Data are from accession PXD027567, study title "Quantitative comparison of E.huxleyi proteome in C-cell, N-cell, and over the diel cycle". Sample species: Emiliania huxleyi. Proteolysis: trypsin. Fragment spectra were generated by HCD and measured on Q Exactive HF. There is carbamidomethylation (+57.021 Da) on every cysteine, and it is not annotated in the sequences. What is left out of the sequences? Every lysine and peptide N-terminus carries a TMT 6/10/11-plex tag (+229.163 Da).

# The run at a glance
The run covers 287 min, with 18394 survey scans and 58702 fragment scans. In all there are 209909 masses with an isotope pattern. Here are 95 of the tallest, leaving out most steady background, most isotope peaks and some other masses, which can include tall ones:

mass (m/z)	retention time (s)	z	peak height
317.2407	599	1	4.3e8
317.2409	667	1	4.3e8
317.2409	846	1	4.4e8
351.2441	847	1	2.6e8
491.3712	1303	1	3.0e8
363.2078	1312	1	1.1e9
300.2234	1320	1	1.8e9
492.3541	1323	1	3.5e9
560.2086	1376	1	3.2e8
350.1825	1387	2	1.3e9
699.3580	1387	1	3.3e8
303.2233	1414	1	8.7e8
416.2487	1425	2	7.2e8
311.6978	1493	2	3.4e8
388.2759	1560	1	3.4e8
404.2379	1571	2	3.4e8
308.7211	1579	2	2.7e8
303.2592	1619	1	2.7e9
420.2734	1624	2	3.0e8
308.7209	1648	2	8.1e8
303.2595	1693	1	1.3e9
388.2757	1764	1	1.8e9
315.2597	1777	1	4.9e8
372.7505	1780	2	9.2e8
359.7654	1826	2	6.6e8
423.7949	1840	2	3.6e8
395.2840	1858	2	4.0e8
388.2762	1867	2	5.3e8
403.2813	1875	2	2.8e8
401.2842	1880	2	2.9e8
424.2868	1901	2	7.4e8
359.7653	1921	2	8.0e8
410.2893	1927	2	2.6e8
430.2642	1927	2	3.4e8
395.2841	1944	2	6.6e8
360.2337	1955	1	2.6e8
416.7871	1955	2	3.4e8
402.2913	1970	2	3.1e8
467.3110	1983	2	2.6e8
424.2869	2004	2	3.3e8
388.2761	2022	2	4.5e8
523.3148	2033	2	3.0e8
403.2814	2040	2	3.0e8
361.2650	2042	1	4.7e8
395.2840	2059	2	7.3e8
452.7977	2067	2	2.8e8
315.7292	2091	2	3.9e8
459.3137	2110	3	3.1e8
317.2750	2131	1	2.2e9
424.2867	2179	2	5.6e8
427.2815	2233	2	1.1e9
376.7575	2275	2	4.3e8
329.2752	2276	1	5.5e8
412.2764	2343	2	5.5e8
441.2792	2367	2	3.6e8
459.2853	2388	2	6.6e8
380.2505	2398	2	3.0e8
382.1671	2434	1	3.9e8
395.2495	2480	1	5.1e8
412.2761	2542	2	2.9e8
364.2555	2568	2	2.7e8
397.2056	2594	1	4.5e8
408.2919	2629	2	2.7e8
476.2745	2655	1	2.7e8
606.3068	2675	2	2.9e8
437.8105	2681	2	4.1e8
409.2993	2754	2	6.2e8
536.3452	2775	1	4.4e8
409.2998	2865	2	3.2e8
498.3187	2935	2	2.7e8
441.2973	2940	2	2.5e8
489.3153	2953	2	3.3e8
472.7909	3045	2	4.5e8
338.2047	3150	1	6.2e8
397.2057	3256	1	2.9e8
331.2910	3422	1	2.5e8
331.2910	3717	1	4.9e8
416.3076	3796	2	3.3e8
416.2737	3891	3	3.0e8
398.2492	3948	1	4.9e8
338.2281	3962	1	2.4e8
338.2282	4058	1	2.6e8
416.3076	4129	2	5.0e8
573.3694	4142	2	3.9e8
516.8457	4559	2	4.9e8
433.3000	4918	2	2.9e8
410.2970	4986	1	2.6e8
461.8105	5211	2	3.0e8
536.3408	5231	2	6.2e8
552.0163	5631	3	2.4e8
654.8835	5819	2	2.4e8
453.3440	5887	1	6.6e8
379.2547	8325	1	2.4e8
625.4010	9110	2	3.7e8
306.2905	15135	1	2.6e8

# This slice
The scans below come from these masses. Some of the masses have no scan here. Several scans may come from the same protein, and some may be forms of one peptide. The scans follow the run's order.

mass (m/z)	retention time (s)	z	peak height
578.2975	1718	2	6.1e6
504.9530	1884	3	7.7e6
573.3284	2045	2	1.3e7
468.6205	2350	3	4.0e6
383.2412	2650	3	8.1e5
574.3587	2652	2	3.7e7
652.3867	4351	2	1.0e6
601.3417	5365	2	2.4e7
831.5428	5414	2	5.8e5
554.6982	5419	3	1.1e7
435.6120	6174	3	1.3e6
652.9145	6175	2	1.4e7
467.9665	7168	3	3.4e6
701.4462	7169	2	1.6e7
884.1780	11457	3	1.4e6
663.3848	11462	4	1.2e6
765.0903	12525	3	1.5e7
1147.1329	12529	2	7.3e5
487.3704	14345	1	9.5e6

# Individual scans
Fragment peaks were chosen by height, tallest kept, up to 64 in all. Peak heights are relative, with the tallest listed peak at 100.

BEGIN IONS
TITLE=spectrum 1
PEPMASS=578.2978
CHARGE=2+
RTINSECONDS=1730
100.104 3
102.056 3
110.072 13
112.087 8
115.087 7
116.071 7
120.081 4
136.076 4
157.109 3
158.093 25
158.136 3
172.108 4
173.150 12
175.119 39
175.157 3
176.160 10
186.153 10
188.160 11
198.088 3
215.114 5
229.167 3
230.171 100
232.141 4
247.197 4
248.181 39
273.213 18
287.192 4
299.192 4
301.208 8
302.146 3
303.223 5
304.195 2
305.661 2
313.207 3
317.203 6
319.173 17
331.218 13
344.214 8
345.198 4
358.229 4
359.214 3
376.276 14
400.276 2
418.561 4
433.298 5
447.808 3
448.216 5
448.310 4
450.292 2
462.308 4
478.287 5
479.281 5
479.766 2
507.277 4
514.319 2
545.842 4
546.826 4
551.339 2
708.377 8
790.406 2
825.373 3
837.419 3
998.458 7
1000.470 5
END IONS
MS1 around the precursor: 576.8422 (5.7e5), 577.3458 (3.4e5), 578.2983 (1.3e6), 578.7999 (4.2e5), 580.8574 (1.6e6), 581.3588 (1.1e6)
Best match: TFTEESGR
Chance of being right: 90%
Source protein: 50S ribosomal protein L10 (EMIHUDRAFT_443529, R1EH59)
Peak annotations:
ion	m/z
y1+	175.119
y2+	232.141
y3+	319.173
y4+	448.216
y7+	825.373
b1+	331.218
b2+	478.287
b4+	708.377
b5+	837.419
y1-H2O+	157.109
y1-NH3+	158.093
y2-NH3+	215.114
y3-NH3+	302.146
a1+	303.223
a2+	450.292
a3+	551.339
immonium E	102.056
immonium R-NH3	112.087
immonium F	120.081
tag ion	230.171

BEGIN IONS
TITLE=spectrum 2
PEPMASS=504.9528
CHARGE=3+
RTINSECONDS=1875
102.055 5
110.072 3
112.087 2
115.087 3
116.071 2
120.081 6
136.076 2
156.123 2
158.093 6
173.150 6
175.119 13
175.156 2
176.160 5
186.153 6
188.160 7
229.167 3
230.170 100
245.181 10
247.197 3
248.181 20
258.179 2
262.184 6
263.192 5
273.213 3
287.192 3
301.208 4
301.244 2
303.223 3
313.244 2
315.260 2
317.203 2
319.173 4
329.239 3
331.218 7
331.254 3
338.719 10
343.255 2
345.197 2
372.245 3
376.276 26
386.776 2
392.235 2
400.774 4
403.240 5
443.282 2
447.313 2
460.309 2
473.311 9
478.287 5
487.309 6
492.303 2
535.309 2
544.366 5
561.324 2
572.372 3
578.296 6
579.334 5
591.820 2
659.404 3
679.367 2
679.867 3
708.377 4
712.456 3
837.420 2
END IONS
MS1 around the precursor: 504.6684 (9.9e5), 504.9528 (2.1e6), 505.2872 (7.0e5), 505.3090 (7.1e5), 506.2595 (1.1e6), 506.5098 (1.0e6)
Relative to scan 1, the neutral mass is about 357.26 Da heavier. The peaks in common include that scan's b1+, b2+, b4+ and b5+.
Best match: TFTEESGRK
Chance of being right: 99%
Source protein: 50S ribosomal protein L10 (EMIHUDRAFT_443529, R1EH59)
Peak annotations:
ion	m/z
y1+	376.276
y4++	338.719
y5++	403.240
y8++	591.820
b1+	331.218
b2+	478.287
b3+	579.334
b4+	708.377
b5+	837.420
y2-NH3++	258.179
y3-NH3+	572.372
y4-NH3+	659.404
b3-H2O+	561.324
a1+	303.223
immonium E	102.055
immonium R-NH3	112.087
immonium F	120.081
tag ion	230.170

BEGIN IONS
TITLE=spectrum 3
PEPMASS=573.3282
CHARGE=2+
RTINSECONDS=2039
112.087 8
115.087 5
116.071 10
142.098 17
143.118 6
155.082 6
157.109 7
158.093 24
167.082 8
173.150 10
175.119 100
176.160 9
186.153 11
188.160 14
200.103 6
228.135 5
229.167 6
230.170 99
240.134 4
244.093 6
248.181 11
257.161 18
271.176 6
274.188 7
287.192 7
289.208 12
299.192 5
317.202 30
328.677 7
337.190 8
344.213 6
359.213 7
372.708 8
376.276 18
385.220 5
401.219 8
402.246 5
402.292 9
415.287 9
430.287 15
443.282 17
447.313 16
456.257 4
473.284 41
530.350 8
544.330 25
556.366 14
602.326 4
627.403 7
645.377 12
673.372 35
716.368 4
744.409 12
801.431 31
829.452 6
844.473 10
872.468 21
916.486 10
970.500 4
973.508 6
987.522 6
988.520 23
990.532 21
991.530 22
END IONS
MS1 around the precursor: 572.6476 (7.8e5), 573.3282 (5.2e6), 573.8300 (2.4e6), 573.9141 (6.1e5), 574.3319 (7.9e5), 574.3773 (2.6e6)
Best match: SLNEAGAVR
Chance of being right: 99%
Source protein: 50S ribosomal protein L10 (EMIHUDRAFT_443529, R1EH59)
Peak annotations:
ion	m/z
y1+	175.119
y2+	274.188
y4+	402.246
y5+	473.284
y6+	602.326
y7+	716.368
y8+	829.452
b1+	317.202
b2+	430.287
b3+	544.330
b4+	673.372
b5+	744.409
b6+	801.431
b7+	872.468
y1-H2O+	157.109
y1-NH3+	158.093
y2-NH3+	257.161
y4-NH3+	385.220
y5-NH3+	456.257
a1+	289.208
a2+	402.292
a4+	645.377
a7+	844.473
AGA internal	200.103
LN internal	228.135
NE internal	244.093
immonium R-NH3	112.087
tag ion	230.170

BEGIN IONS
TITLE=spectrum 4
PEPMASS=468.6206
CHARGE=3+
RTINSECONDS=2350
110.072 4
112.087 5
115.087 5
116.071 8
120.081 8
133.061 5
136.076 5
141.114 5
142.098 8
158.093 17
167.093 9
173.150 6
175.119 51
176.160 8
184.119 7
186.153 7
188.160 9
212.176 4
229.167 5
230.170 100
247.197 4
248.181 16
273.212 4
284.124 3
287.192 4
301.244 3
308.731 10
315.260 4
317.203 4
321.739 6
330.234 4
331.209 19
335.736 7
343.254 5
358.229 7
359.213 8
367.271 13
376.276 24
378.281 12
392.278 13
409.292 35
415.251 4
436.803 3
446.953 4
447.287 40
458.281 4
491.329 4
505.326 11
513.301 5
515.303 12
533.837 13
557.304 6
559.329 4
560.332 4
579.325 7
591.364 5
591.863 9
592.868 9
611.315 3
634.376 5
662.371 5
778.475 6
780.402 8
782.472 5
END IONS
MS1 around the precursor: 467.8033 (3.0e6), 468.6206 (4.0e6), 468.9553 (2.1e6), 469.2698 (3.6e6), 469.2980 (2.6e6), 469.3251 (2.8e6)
Best match: M(ox)KLPEGVR
Chance of being right: 40%
Lower-ranked matches: other [60%]
Source protein: 50S ribosomal protein L10 (EMIHUDRAFT_443529, R1EH59), if the peptide is right
Peak annotations:
ion	m/z
y1+	175.119
y3+	331.209
y5+	557.304
y1-NH3+	158.093
y7-H2O++	505.326
p-CH4SO+++	447.287
immonium R-NH3	112.087
tag ion	230.170

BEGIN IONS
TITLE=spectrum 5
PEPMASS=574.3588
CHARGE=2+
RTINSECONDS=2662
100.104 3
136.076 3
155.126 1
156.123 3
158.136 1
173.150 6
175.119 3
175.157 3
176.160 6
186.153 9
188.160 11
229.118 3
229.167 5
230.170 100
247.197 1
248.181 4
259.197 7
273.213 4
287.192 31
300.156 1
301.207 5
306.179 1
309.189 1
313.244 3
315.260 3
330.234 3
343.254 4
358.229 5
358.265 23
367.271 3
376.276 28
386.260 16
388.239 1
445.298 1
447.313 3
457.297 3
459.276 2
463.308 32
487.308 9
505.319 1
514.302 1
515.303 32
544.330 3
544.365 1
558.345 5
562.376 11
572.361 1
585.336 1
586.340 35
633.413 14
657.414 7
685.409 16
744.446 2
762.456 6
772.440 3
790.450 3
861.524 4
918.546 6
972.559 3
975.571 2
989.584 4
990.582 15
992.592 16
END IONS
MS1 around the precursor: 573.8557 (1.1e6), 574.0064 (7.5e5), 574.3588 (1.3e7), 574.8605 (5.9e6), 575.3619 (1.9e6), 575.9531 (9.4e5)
Best match: GVEAVSK
Chance of being right: 99%
Source protein: 50S ribosomal protein L10 (EMIHUDRAFT_443529, R1EH59)
Peak annotations:
ion	m/z
y1+	376.276
y2+	463.308
y3+	562.376
y4+	633.413
y5+	762.456
y6+	861.524
b1+	287.192
b2+	386.260
b3+	515.303
b4+	586.340
b5+	685.409
b6+	772.440
y2-H2O+	445.298
y3-H2O+	544.365
y5-H2O+	744.446
a1+	259.197
a2+	358.265
a3+	487.308
a4+	558.345
a5+	657.414
VE internal	229.118
VEA internal	300.156
tag ion	230.170

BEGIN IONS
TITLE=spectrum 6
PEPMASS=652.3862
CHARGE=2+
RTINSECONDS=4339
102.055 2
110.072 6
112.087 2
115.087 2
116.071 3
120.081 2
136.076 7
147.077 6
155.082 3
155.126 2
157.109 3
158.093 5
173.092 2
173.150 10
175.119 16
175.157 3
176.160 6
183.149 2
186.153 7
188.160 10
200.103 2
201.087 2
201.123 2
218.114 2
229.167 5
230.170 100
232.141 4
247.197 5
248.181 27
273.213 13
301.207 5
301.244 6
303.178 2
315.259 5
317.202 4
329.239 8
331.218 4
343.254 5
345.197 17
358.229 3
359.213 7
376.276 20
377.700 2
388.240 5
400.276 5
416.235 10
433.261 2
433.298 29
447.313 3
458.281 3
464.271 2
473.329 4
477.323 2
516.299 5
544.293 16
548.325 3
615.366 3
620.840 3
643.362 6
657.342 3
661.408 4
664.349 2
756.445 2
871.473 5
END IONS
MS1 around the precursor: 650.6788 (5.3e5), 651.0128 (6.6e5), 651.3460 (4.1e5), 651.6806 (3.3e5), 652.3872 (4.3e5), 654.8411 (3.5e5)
Best match: DAQVLDGK
Chance of being right: 99%
Source protein: 50S ribosomal protein L10 (EMIHUDRAFT_443529, R1EH59)
Peak annotations:
ion	m/z
y1+	376.276
y2+	433.298
y3+	548.325
y4+	661.408
b1+	345.197
b2+	416.235
b3+	544.293
b4+	643.362
b5+	756.445
b6+	871.473
a1+	317.202
a2+	388.240
a3+	516.299
a4+	615.366
tag ion	230.170

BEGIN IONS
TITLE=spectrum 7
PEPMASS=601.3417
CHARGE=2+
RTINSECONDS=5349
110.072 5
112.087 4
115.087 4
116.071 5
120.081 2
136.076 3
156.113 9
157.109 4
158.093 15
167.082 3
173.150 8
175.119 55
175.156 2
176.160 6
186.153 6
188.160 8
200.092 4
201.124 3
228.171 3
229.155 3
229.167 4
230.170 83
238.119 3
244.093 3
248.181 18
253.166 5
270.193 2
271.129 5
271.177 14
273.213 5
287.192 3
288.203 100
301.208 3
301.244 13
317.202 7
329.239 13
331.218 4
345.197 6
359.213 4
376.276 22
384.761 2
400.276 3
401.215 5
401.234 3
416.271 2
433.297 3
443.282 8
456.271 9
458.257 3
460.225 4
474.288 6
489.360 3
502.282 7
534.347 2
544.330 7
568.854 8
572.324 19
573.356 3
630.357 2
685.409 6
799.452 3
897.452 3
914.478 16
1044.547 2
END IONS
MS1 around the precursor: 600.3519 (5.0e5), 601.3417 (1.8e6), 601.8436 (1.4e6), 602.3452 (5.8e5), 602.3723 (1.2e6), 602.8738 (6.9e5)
Best match: VNELNDLR
Chance of being right: 95%
Source protein: 50S ribosomal protein L10 (EMIHUDRAFT_443529, R1EH59)
Peak annotations:
ion	m/z
y1+	175.119
y2+	288.203
y5+	630.357
b1+	329.239
b2+	443.282
b3+	572.324
b4+	685.409
b5+	799.452
b6+	914.478
y1-H2O+	157.109
y1-NH3+	158.093
y2-H2O+	270.193
y2-NH3+	271.177
b6-NH3+	897.452
a1+	301.244
a3+	544.330
NE internal	244.093
immonium R-NH3	112.087
tag ion	230.170

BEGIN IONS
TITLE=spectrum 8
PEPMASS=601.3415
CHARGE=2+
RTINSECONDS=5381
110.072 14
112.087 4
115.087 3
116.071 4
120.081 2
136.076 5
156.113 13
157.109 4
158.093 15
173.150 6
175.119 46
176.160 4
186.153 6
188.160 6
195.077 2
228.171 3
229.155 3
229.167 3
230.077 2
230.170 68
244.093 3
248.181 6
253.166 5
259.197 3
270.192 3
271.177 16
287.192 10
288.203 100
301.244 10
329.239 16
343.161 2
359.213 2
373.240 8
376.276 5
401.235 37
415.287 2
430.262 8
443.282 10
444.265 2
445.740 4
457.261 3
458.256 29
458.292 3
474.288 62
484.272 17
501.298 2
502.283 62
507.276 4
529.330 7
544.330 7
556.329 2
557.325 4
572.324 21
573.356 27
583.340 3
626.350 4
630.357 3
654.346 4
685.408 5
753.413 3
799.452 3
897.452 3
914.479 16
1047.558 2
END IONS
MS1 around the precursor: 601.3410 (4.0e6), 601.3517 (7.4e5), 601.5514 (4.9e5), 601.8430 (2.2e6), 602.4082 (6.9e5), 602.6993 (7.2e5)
Same precursor as scan 7. Recurring here: that scan's b2+, b3+, b4+, b5+, b6+, y1+, y2+ and y5+.
Best match: VNELNDLR
Chance of being right: 95%
Source protein: 50S ribosomal protein L10 (EMIHUDRAFT_443529, R1EH59)
Peak annotations:
ion	m/z
y1+	175.119
y2+	288.203
y5+	630.357
b1+	329.239
b2+	443.282
b3+	572.324
b4+	685.408
b5+	799.452
b6+	914.479
y1-H2O+	157.109
y1-NH3+	158.093
y2-H2O+	270.192
y2-NH3+	271.177
b6-NH3+	897.452
a1+	301.244
a2+	415.287
a3+	544.330
LND internal	343.161
immonium R-NH3	112.087
tag ion	230.170

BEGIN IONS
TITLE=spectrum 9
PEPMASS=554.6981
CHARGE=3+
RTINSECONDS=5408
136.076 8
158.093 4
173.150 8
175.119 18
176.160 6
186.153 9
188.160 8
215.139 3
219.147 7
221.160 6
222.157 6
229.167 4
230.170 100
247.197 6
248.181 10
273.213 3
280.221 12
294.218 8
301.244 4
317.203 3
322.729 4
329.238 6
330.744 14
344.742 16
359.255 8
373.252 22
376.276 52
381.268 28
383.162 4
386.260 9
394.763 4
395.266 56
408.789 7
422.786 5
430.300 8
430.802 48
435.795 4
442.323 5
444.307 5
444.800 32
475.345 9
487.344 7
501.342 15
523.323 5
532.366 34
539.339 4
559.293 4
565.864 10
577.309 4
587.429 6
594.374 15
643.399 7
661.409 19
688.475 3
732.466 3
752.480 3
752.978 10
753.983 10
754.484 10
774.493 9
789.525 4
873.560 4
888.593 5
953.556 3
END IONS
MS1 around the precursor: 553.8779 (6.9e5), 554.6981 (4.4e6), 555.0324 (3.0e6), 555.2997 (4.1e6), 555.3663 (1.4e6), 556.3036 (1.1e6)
Best match: KTTVLEGVK
Chance of being right: 99%
Source protein: 50S ribosomal protein L10 (EMIHUDRAFT_443529, R1EH59)
Peak annotations:
ion	m/z
y1+	376.276
y2+	475.345
y3+	532.366
y4+	661.409
y5+	774.493
y6+	873.560
b1+	587.429
b1++	294.218
b2+	688.475
b2++	344.742
b3+	789.525
b3++	395.266
b4+	888.593
b4++	444.800
b5++	501.342
b6++	565.864
b7++	594.374
y4-H2O+	643.399
b3-H2O++	386.260
b4-H2O++	435.795
tag ion	230.170

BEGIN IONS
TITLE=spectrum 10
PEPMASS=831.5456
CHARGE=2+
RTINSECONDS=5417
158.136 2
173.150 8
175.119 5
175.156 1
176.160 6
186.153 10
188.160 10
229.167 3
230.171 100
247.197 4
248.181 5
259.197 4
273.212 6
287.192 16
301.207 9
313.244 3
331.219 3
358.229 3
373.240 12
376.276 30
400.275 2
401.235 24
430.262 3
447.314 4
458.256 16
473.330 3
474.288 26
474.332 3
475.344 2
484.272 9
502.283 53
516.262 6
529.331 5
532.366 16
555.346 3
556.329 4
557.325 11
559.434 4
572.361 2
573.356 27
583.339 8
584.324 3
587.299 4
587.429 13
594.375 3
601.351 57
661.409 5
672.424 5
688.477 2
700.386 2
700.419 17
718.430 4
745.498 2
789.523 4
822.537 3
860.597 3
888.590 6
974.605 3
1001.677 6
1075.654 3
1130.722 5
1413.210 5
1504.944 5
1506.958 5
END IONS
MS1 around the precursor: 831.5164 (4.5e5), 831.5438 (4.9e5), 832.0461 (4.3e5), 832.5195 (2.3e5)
Same neutral mass as scan 9, at another charge and at about the same time. Shared peaks include that scan's b2+, b3+, b4+, b7++, y1+, y2+, y3+ and y4+.
Best match: KTTVLEGVK
Chance of being right: 99%
Source protein: 50S ribosomal protein L10 (EMIHUDRAFT_443529, R1EH59)
Peak annotations:
ion	m/z
y1+	376.276
y2+	475.344
y3+	532.366
y4+	661.409
y7+	974.605
y8+	1075.654
b1+	587.429
b2+	688.477
b3+	789.523
b4+	888.590
b5+	1001.677
b6+	1130.722
b7++	594.375
y8-H2O++	529.331
a1+	559.434
a4+	860.597
p-H2O++	822.537
tag ion	230.171

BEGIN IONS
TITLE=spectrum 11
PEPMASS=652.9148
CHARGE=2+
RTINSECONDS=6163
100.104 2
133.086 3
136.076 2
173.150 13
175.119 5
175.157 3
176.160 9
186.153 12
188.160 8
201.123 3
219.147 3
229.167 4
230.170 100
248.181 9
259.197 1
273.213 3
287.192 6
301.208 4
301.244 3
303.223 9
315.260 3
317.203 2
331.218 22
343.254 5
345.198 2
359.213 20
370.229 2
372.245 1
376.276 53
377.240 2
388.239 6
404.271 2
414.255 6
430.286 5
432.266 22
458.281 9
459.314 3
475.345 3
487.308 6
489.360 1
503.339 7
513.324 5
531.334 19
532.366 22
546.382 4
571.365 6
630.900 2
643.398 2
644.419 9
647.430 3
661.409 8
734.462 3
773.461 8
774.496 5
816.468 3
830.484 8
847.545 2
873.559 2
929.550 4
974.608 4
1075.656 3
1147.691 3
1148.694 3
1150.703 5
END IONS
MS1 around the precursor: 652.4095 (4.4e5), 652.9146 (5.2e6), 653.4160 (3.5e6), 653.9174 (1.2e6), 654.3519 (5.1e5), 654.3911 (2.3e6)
Relative to scan 9, the neutral mass is about 357.26 Da lighter. Shared peaks include that scan's y1+, y2+, y3+, y4+, y5+ and y6+. Moved by the same mass: that scan's b2+ to 331.218 (b1+ here), b3+ to 432.266 (b2+ here), b4+ to 531.334 (b3+ here).
Best match: TTVLEGVK
Chance of being right: 99%
Source protein: 50S ribosomal protein L10 (EMIHUDRAFT_443529, R1EH59)
Peak annotations:
ion	m/z
y1+	376.276
y2+	475.345
y3+	532.366
y4+	661.409
y5+	774.496
y6+	873.559
y7+	974.608
b1+	331.218
b2+	432.266
b3+	531.334
b4+	644.419
b5+	773.461
b6+	830.484
b7+	929.550
y4-H2O+	643.398
b2-H2O+	414.255
b3-H2O+	513.324
a1+	303.223
a2+	404.271
a3+	503.339
TV internal	201.123
tag ion	230.170

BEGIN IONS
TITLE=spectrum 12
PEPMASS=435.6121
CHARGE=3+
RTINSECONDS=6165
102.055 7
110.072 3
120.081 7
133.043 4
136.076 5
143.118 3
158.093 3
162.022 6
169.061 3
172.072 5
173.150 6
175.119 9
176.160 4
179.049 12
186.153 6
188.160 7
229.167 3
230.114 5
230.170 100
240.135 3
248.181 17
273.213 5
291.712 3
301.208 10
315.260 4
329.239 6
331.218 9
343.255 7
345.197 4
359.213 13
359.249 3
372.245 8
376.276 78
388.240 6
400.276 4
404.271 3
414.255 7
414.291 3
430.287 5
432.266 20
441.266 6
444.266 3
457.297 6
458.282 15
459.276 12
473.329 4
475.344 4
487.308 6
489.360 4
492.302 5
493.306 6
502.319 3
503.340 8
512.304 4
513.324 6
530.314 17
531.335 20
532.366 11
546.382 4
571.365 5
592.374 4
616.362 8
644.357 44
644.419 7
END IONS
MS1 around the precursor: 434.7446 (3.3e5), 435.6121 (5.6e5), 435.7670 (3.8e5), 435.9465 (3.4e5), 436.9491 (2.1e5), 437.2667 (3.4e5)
Same neutral mass as scan 11, at another charge and at about the same time. The peaks in common include that scan's b1+, b2+, b3+, b4+, y1+, y2+ and y3+.
Best match: TTVLEGVK
Chance of being right: 99%
Source protein: 50S ribosomal protein L10 (EMIHUDRAFT_443529, R1EH59)
Peak annotations:
ion	m/z
y1+	376.276
y2+	475.344
y3+	532.366
b1+	331.218
b2+	432.266
b3+	531.335
b4+	644.419
y1-NH3+	359.249
b2-H2O+	414.255
b3-H2O+	513.324
a2+	404.271
a3+	503.340
immonium E	102.055
tag ion	230.170

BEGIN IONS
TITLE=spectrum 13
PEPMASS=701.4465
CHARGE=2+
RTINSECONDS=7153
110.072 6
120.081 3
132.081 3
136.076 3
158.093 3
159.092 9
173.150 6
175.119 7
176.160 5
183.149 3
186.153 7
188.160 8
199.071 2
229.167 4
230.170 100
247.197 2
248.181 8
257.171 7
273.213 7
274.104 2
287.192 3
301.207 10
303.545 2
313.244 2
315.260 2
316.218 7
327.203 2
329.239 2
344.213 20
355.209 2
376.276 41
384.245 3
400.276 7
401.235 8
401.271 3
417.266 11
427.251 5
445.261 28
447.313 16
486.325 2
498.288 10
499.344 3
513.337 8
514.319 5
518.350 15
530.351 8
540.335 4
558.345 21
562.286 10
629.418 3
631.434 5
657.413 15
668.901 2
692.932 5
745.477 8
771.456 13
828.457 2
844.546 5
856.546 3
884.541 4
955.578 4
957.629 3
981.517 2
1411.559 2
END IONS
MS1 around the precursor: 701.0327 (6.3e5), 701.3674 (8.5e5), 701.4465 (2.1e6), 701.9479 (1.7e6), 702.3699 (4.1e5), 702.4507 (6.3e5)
Best match: NTLVNIAAK
Chance of being right: 99%
Source protein: 50S ribosomal protein L10 (EMIHUDRAFT_443529, R1EH59)
Peak annotations:
ion	m/z
y1+	376.276
y2+	447.313
y3+	518.350
y4+	631.434
y4++	316.218
y5+	745.477
y6+	844.546
y7+	957.629
b1+	344.213
b2+	445.261
b3+	558.345
b4+	657.413
b5+	771.456
b6+	884.541
b7+	955.578
b2-H2O+	427.251
b3-H2O+	540.335
a2+	417.266
a3+	530.351
a4+	629.418
a6+	856.546
p-NH3++	692.932
LVN internal	327.203
tag ion	230.170

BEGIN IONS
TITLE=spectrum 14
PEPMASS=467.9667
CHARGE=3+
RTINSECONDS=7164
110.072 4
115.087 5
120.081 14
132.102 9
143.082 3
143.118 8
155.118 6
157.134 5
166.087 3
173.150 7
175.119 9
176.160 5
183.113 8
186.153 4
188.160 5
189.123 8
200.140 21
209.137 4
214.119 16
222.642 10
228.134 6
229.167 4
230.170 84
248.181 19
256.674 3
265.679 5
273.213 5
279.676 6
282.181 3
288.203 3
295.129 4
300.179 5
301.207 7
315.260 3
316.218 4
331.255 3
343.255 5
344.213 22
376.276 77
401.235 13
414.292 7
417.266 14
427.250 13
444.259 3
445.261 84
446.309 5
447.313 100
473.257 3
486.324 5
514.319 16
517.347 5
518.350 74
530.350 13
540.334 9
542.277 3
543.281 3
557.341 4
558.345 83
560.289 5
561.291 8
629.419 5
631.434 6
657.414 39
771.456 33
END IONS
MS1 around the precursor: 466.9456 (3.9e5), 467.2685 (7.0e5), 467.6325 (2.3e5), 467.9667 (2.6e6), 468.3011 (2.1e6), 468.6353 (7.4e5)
Same neutral mass as scan 13, at another charge and at about the same time. Recurring here: that scan's b3+, b4+, b5+, y1+, y2+, y3+, y4+ and y4++.
Best match: NTLVNIAAK
Chance of being right: 99%
Source protein: 50S ribosomal protein L10 (EMIHUDRAFT_443529, R1EH59)
Peak annotations:
ion	m/z
y1+	376.276
y2+	447.313
y3+	518.350
y4+	631.434
y4++	316.218
b1+	344.213
b2+	445.261
b3+	558.345
b4+	657.414
b5+	771.456
b2-H2O+	427.250
b3-H2O+	540.334
a2+	417.266
a3+	530.350
a4+	629.419
AA-CO internal	115.087
AA internal	143.082
NI-CO internal	200.140
VN internal	214.119
NI internal	228.134
tag ion	230.170

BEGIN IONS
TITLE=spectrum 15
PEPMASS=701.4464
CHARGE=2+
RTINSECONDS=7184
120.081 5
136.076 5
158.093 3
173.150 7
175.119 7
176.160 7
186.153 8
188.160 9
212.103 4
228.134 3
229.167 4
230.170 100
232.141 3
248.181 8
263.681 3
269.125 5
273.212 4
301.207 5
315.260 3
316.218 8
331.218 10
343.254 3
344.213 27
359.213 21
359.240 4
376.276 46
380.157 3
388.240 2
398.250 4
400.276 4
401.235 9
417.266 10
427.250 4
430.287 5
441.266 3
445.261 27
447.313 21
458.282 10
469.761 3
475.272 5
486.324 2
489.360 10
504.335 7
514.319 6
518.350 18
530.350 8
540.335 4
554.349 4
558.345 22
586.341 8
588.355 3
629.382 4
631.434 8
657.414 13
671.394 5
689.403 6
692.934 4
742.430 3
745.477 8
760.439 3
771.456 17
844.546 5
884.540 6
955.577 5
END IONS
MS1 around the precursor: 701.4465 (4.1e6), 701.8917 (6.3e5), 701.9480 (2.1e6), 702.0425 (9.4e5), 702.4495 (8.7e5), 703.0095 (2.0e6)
The same neutral mass as scan 14, at another charge and at about the same time. Recurring here: scan 14's b3+, b4+, b5+, y1+, y2+, y3+, y4+ and y4++.
Best match: NTLVNIAAK
Chance of being right: 99%
Source protein: 50S ribosomal protein L10 (EMIHUDRAFT_443529, R1EH59)
Peak annotations:
ion	m/z
y1+	376.276
y2+	447.313
y3+	518.350
y4+	631.434
y4++	316.218
y5+	745.477
y6+	844.546
b1+	344.213
b2+	445.261
b3+	558.345
b4+	657.414
b5+	771.456
b6+	884.540
b7+	955.577
y2-NH3+	430.287
b2-H2O+	427.250
b3-H2O+	540.335
a2+	417.266
a3+	530.350
p-NH3++	692.934
NI internal	228.134
tag ion	230.170

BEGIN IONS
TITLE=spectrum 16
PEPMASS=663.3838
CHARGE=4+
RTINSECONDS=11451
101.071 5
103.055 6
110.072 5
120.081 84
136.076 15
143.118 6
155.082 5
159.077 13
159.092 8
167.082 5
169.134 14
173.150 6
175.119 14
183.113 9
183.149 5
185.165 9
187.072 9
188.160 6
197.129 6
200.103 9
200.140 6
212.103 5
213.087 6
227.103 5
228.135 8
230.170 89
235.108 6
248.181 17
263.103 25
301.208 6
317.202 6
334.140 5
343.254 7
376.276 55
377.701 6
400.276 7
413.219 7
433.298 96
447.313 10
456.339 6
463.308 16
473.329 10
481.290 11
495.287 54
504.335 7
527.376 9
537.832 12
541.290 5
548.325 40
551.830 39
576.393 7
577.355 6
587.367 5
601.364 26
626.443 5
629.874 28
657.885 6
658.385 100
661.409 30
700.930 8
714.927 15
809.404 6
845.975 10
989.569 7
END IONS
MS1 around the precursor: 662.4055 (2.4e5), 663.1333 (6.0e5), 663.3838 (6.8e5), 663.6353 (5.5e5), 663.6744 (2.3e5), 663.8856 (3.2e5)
Best match: KESGEIVGGIFDAQVLDGK selected as M+1
Chance of being right: 99%
Source protein: 50S ribosomal protein L10 (EMIHUDRAFT_443529, R1EH59)
Peak annotations:
ion	m/z
y1+	376.276
y2+	433.298
y3+	548.325
y4+	661.409
b5+	989.569
b5++	495.287
b6++	551.830
b7++	601.364
b8++	629.874
b9++	658.385
b10++	714.927
b12++	845.975
GE-CO internal	159.077
GE internal	187.072
AQ internal	200.103
QV-CO internal	200.140
QV internal	228.135
FD-CO internal	235.108
FD internal	263.103
FDA internal	334.140
immonium Q	101.071
immonium F	120.081
tag ion	230.170

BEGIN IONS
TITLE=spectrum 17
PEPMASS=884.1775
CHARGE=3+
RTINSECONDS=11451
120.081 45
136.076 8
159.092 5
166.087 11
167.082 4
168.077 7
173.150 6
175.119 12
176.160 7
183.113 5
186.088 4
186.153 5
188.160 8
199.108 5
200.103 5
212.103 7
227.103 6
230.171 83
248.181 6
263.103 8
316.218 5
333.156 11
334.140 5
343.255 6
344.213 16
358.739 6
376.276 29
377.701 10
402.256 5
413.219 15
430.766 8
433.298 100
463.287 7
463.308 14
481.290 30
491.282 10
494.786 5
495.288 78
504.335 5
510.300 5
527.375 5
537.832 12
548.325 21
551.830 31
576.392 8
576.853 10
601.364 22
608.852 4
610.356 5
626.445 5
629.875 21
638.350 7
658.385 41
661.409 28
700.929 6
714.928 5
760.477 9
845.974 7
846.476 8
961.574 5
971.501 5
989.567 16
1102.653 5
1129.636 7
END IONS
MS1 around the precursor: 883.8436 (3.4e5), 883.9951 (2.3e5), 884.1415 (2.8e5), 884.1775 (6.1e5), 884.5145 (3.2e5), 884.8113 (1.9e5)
Best match: KESGEIVGGIFDAQVLDGK selected as M+1
Chance of being right: 99%
Source protein: 50S ribosomal protein L10 (EMIHUDRAFT_443529, R1EH59)
Peak annotations:
ion	m/z
y1+	376.276
y2+	433.298
y3+	548.325
y4+	661.409
y5+	760.477
b2++	358.739
b3++	402.256
b4++	430.766
b5+	989.567
b5++	495.288
b6+	1102.653
b6++	551.830
b7++	601.364
b8++	629.875
b9++	658.385
b10++	714.928
b12++	845.974
a5+	961.574
AQ internal	200.103
FD internal	263.103
FDA internal	334.140
immonium F	120.081
tag ion	230.171
b12++ M+1	846.476

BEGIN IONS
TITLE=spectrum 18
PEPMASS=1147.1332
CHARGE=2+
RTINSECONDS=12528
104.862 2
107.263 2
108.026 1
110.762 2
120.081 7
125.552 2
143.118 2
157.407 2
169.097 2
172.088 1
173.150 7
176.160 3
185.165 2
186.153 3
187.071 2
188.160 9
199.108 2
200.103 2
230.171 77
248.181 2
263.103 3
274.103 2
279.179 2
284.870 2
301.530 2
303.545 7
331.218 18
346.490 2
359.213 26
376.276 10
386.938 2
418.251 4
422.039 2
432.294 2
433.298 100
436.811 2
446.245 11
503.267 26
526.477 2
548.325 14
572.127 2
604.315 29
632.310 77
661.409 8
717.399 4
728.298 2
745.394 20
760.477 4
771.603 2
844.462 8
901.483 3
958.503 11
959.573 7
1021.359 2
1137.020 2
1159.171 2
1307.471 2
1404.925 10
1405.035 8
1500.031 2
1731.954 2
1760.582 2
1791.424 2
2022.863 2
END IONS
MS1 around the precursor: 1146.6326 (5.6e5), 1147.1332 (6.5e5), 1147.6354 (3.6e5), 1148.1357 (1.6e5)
Best match: ESGEIVGGIFDAQVLDGK selected as M+1
Chance of being right: 99%
Source protein: 50S ribosomal protein L10 (EMIHUDRAFT_443529, R1EH59)
Peak annotations:
ion	m/z
y1+	376.276
y2+	433.298
y3+	548.325
y4+	661.409
y5+	760.477
y7+	959.573
b1+	359.213
b2+	446.245
b3+	503.267
b4+	632.310
b5+	745.394
b6+	844.462
b7+	901.483
b8+	958.503
a1+	331.218
a2+	418.251
a4+	604.315
a5+	717.399
GE internal	187.071
AQ internal	200.103
FD internal	263.103
SGE internal	274.103
immonium F	120.081
tag ion	230.171

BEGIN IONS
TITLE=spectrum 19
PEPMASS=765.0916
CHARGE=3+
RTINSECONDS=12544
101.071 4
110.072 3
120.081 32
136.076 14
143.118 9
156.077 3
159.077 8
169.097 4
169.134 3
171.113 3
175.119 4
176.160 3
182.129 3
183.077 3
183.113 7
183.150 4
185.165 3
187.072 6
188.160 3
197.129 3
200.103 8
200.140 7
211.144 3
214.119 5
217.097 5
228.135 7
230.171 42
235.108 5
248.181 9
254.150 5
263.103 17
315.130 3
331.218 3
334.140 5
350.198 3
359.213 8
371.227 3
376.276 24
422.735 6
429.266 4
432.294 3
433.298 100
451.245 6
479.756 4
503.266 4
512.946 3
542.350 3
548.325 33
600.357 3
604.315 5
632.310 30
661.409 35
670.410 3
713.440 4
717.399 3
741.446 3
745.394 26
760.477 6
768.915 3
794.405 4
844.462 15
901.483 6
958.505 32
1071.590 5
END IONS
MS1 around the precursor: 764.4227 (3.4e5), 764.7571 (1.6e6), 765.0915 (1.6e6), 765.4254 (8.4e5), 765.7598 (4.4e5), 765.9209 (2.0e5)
Best match: ESGEIVGGIFDAQVLDGK selected as M+1
Chance of being right: 99%
Source protein: 50S ribosomal protein L10 (EMIHUDRAFT_443529, R1EH59)
Peak annotations:
ion	m/z
y1+	376.276
y2+	433.298
y3+	548.325
y4+	661.409
y5+	760.477
b1+	359.213
b3+	503.266
b4+	632.310
b5+	745.394
b6+	844.462
b7+	901.483
b8+	958.505
b9+	1071.590
a1+	331.218
a4+	604.315
a5+	717.399
GI-CO internal	143.118
GE-CO internal	159.077
GI internal	171.113
GE internal	187.072
AQ internal	200.103
QV-CO internal	200.140
VGG internal	214.119
QV internal	228.135
FD-CO internal	235.108
FD internal	263.103
DAQ internal	315.130
FDA internal	334.140
immonium Q	101.071
immonium F	120.081
tag ion	230.171

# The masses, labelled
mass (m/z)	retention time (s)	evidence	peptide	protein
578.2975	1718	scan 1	TFTEESGR	50S ribosomal protein L10 (R1EH59)
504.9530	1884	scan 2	TFTEESGRK	50S ribosomal protein L10 (R1EH59)
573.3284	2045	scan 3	SLNEAGAVR	50S ribosomal protein L10 (R1EH59)
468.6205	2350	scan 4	M(ox)KLPEGVR (only a guess)	50S ribosomal protein L10 (R1EH59), if the peptide is right
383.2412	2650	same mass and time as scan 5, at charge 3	GVEAVSK	50S ribosomal protein L10 (R1EH59)
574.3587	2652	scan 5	GVEAVSK	50S ribosomal protein L10 (R1EH59)
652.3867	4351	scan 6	DAQVLDGK	50S ribosomal protein L10 (R1EH59)
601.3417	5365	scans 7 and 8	VNELNDLR	50S ribosomal protein L10 (R1EH59)
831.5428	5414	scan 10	KTTVLEGVK	50S ribosomal protein L10 (R1EH59)
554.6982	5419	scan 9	KTTVLEGVK	50S ribosomal protein L10 (R1EH59)
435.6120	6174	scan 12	TTVLEGVK	50S ribosomal protein L10 (R1EH59)
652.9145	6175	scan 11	TTVLEGVK	50S ribosomal protein L10 (R1EH59)
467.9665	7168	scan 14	NTLVNIAAK	50S ribosomal protein L10 (R1EH59)
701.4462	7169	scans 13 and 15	NTLVNIAAK	50S ribosomal protein L10 (R1EH59)
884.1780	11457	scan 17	KESGEIVGGIFDAQVLDGK selected as M+1	50S ribosomal protein L10 (R1EH59)
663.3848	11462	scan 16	KESGEIVGGIFDAQVLDGK selected as M+1	50S ribosomal protein L10 (R1EH59)
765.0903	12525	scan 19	ESGEIVGGIFDAQVLDGK selected as M+1	50S ribosomal protein L10 (R1EH59)
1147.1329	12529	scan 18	ESGEIVGGIFDAQVLDGK selected as M+1	50S ribosomal protein L10 (R1EH59)
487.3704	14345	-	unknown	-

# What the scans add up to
- Scans 1, 2, 3, 5, 6, 7, 8, 9, 10, 11, 12, 13, 14, 15, 16, 17, 18 and 19: 11 peptides of 50S ribosomal protein L10 (EMIHUDRAFT_443529, R1EH59). These scans cover residues 51-59, 78-85, 99-107, 144-177 and 202-210 of its 235 residues. Scan 4 may belong here too.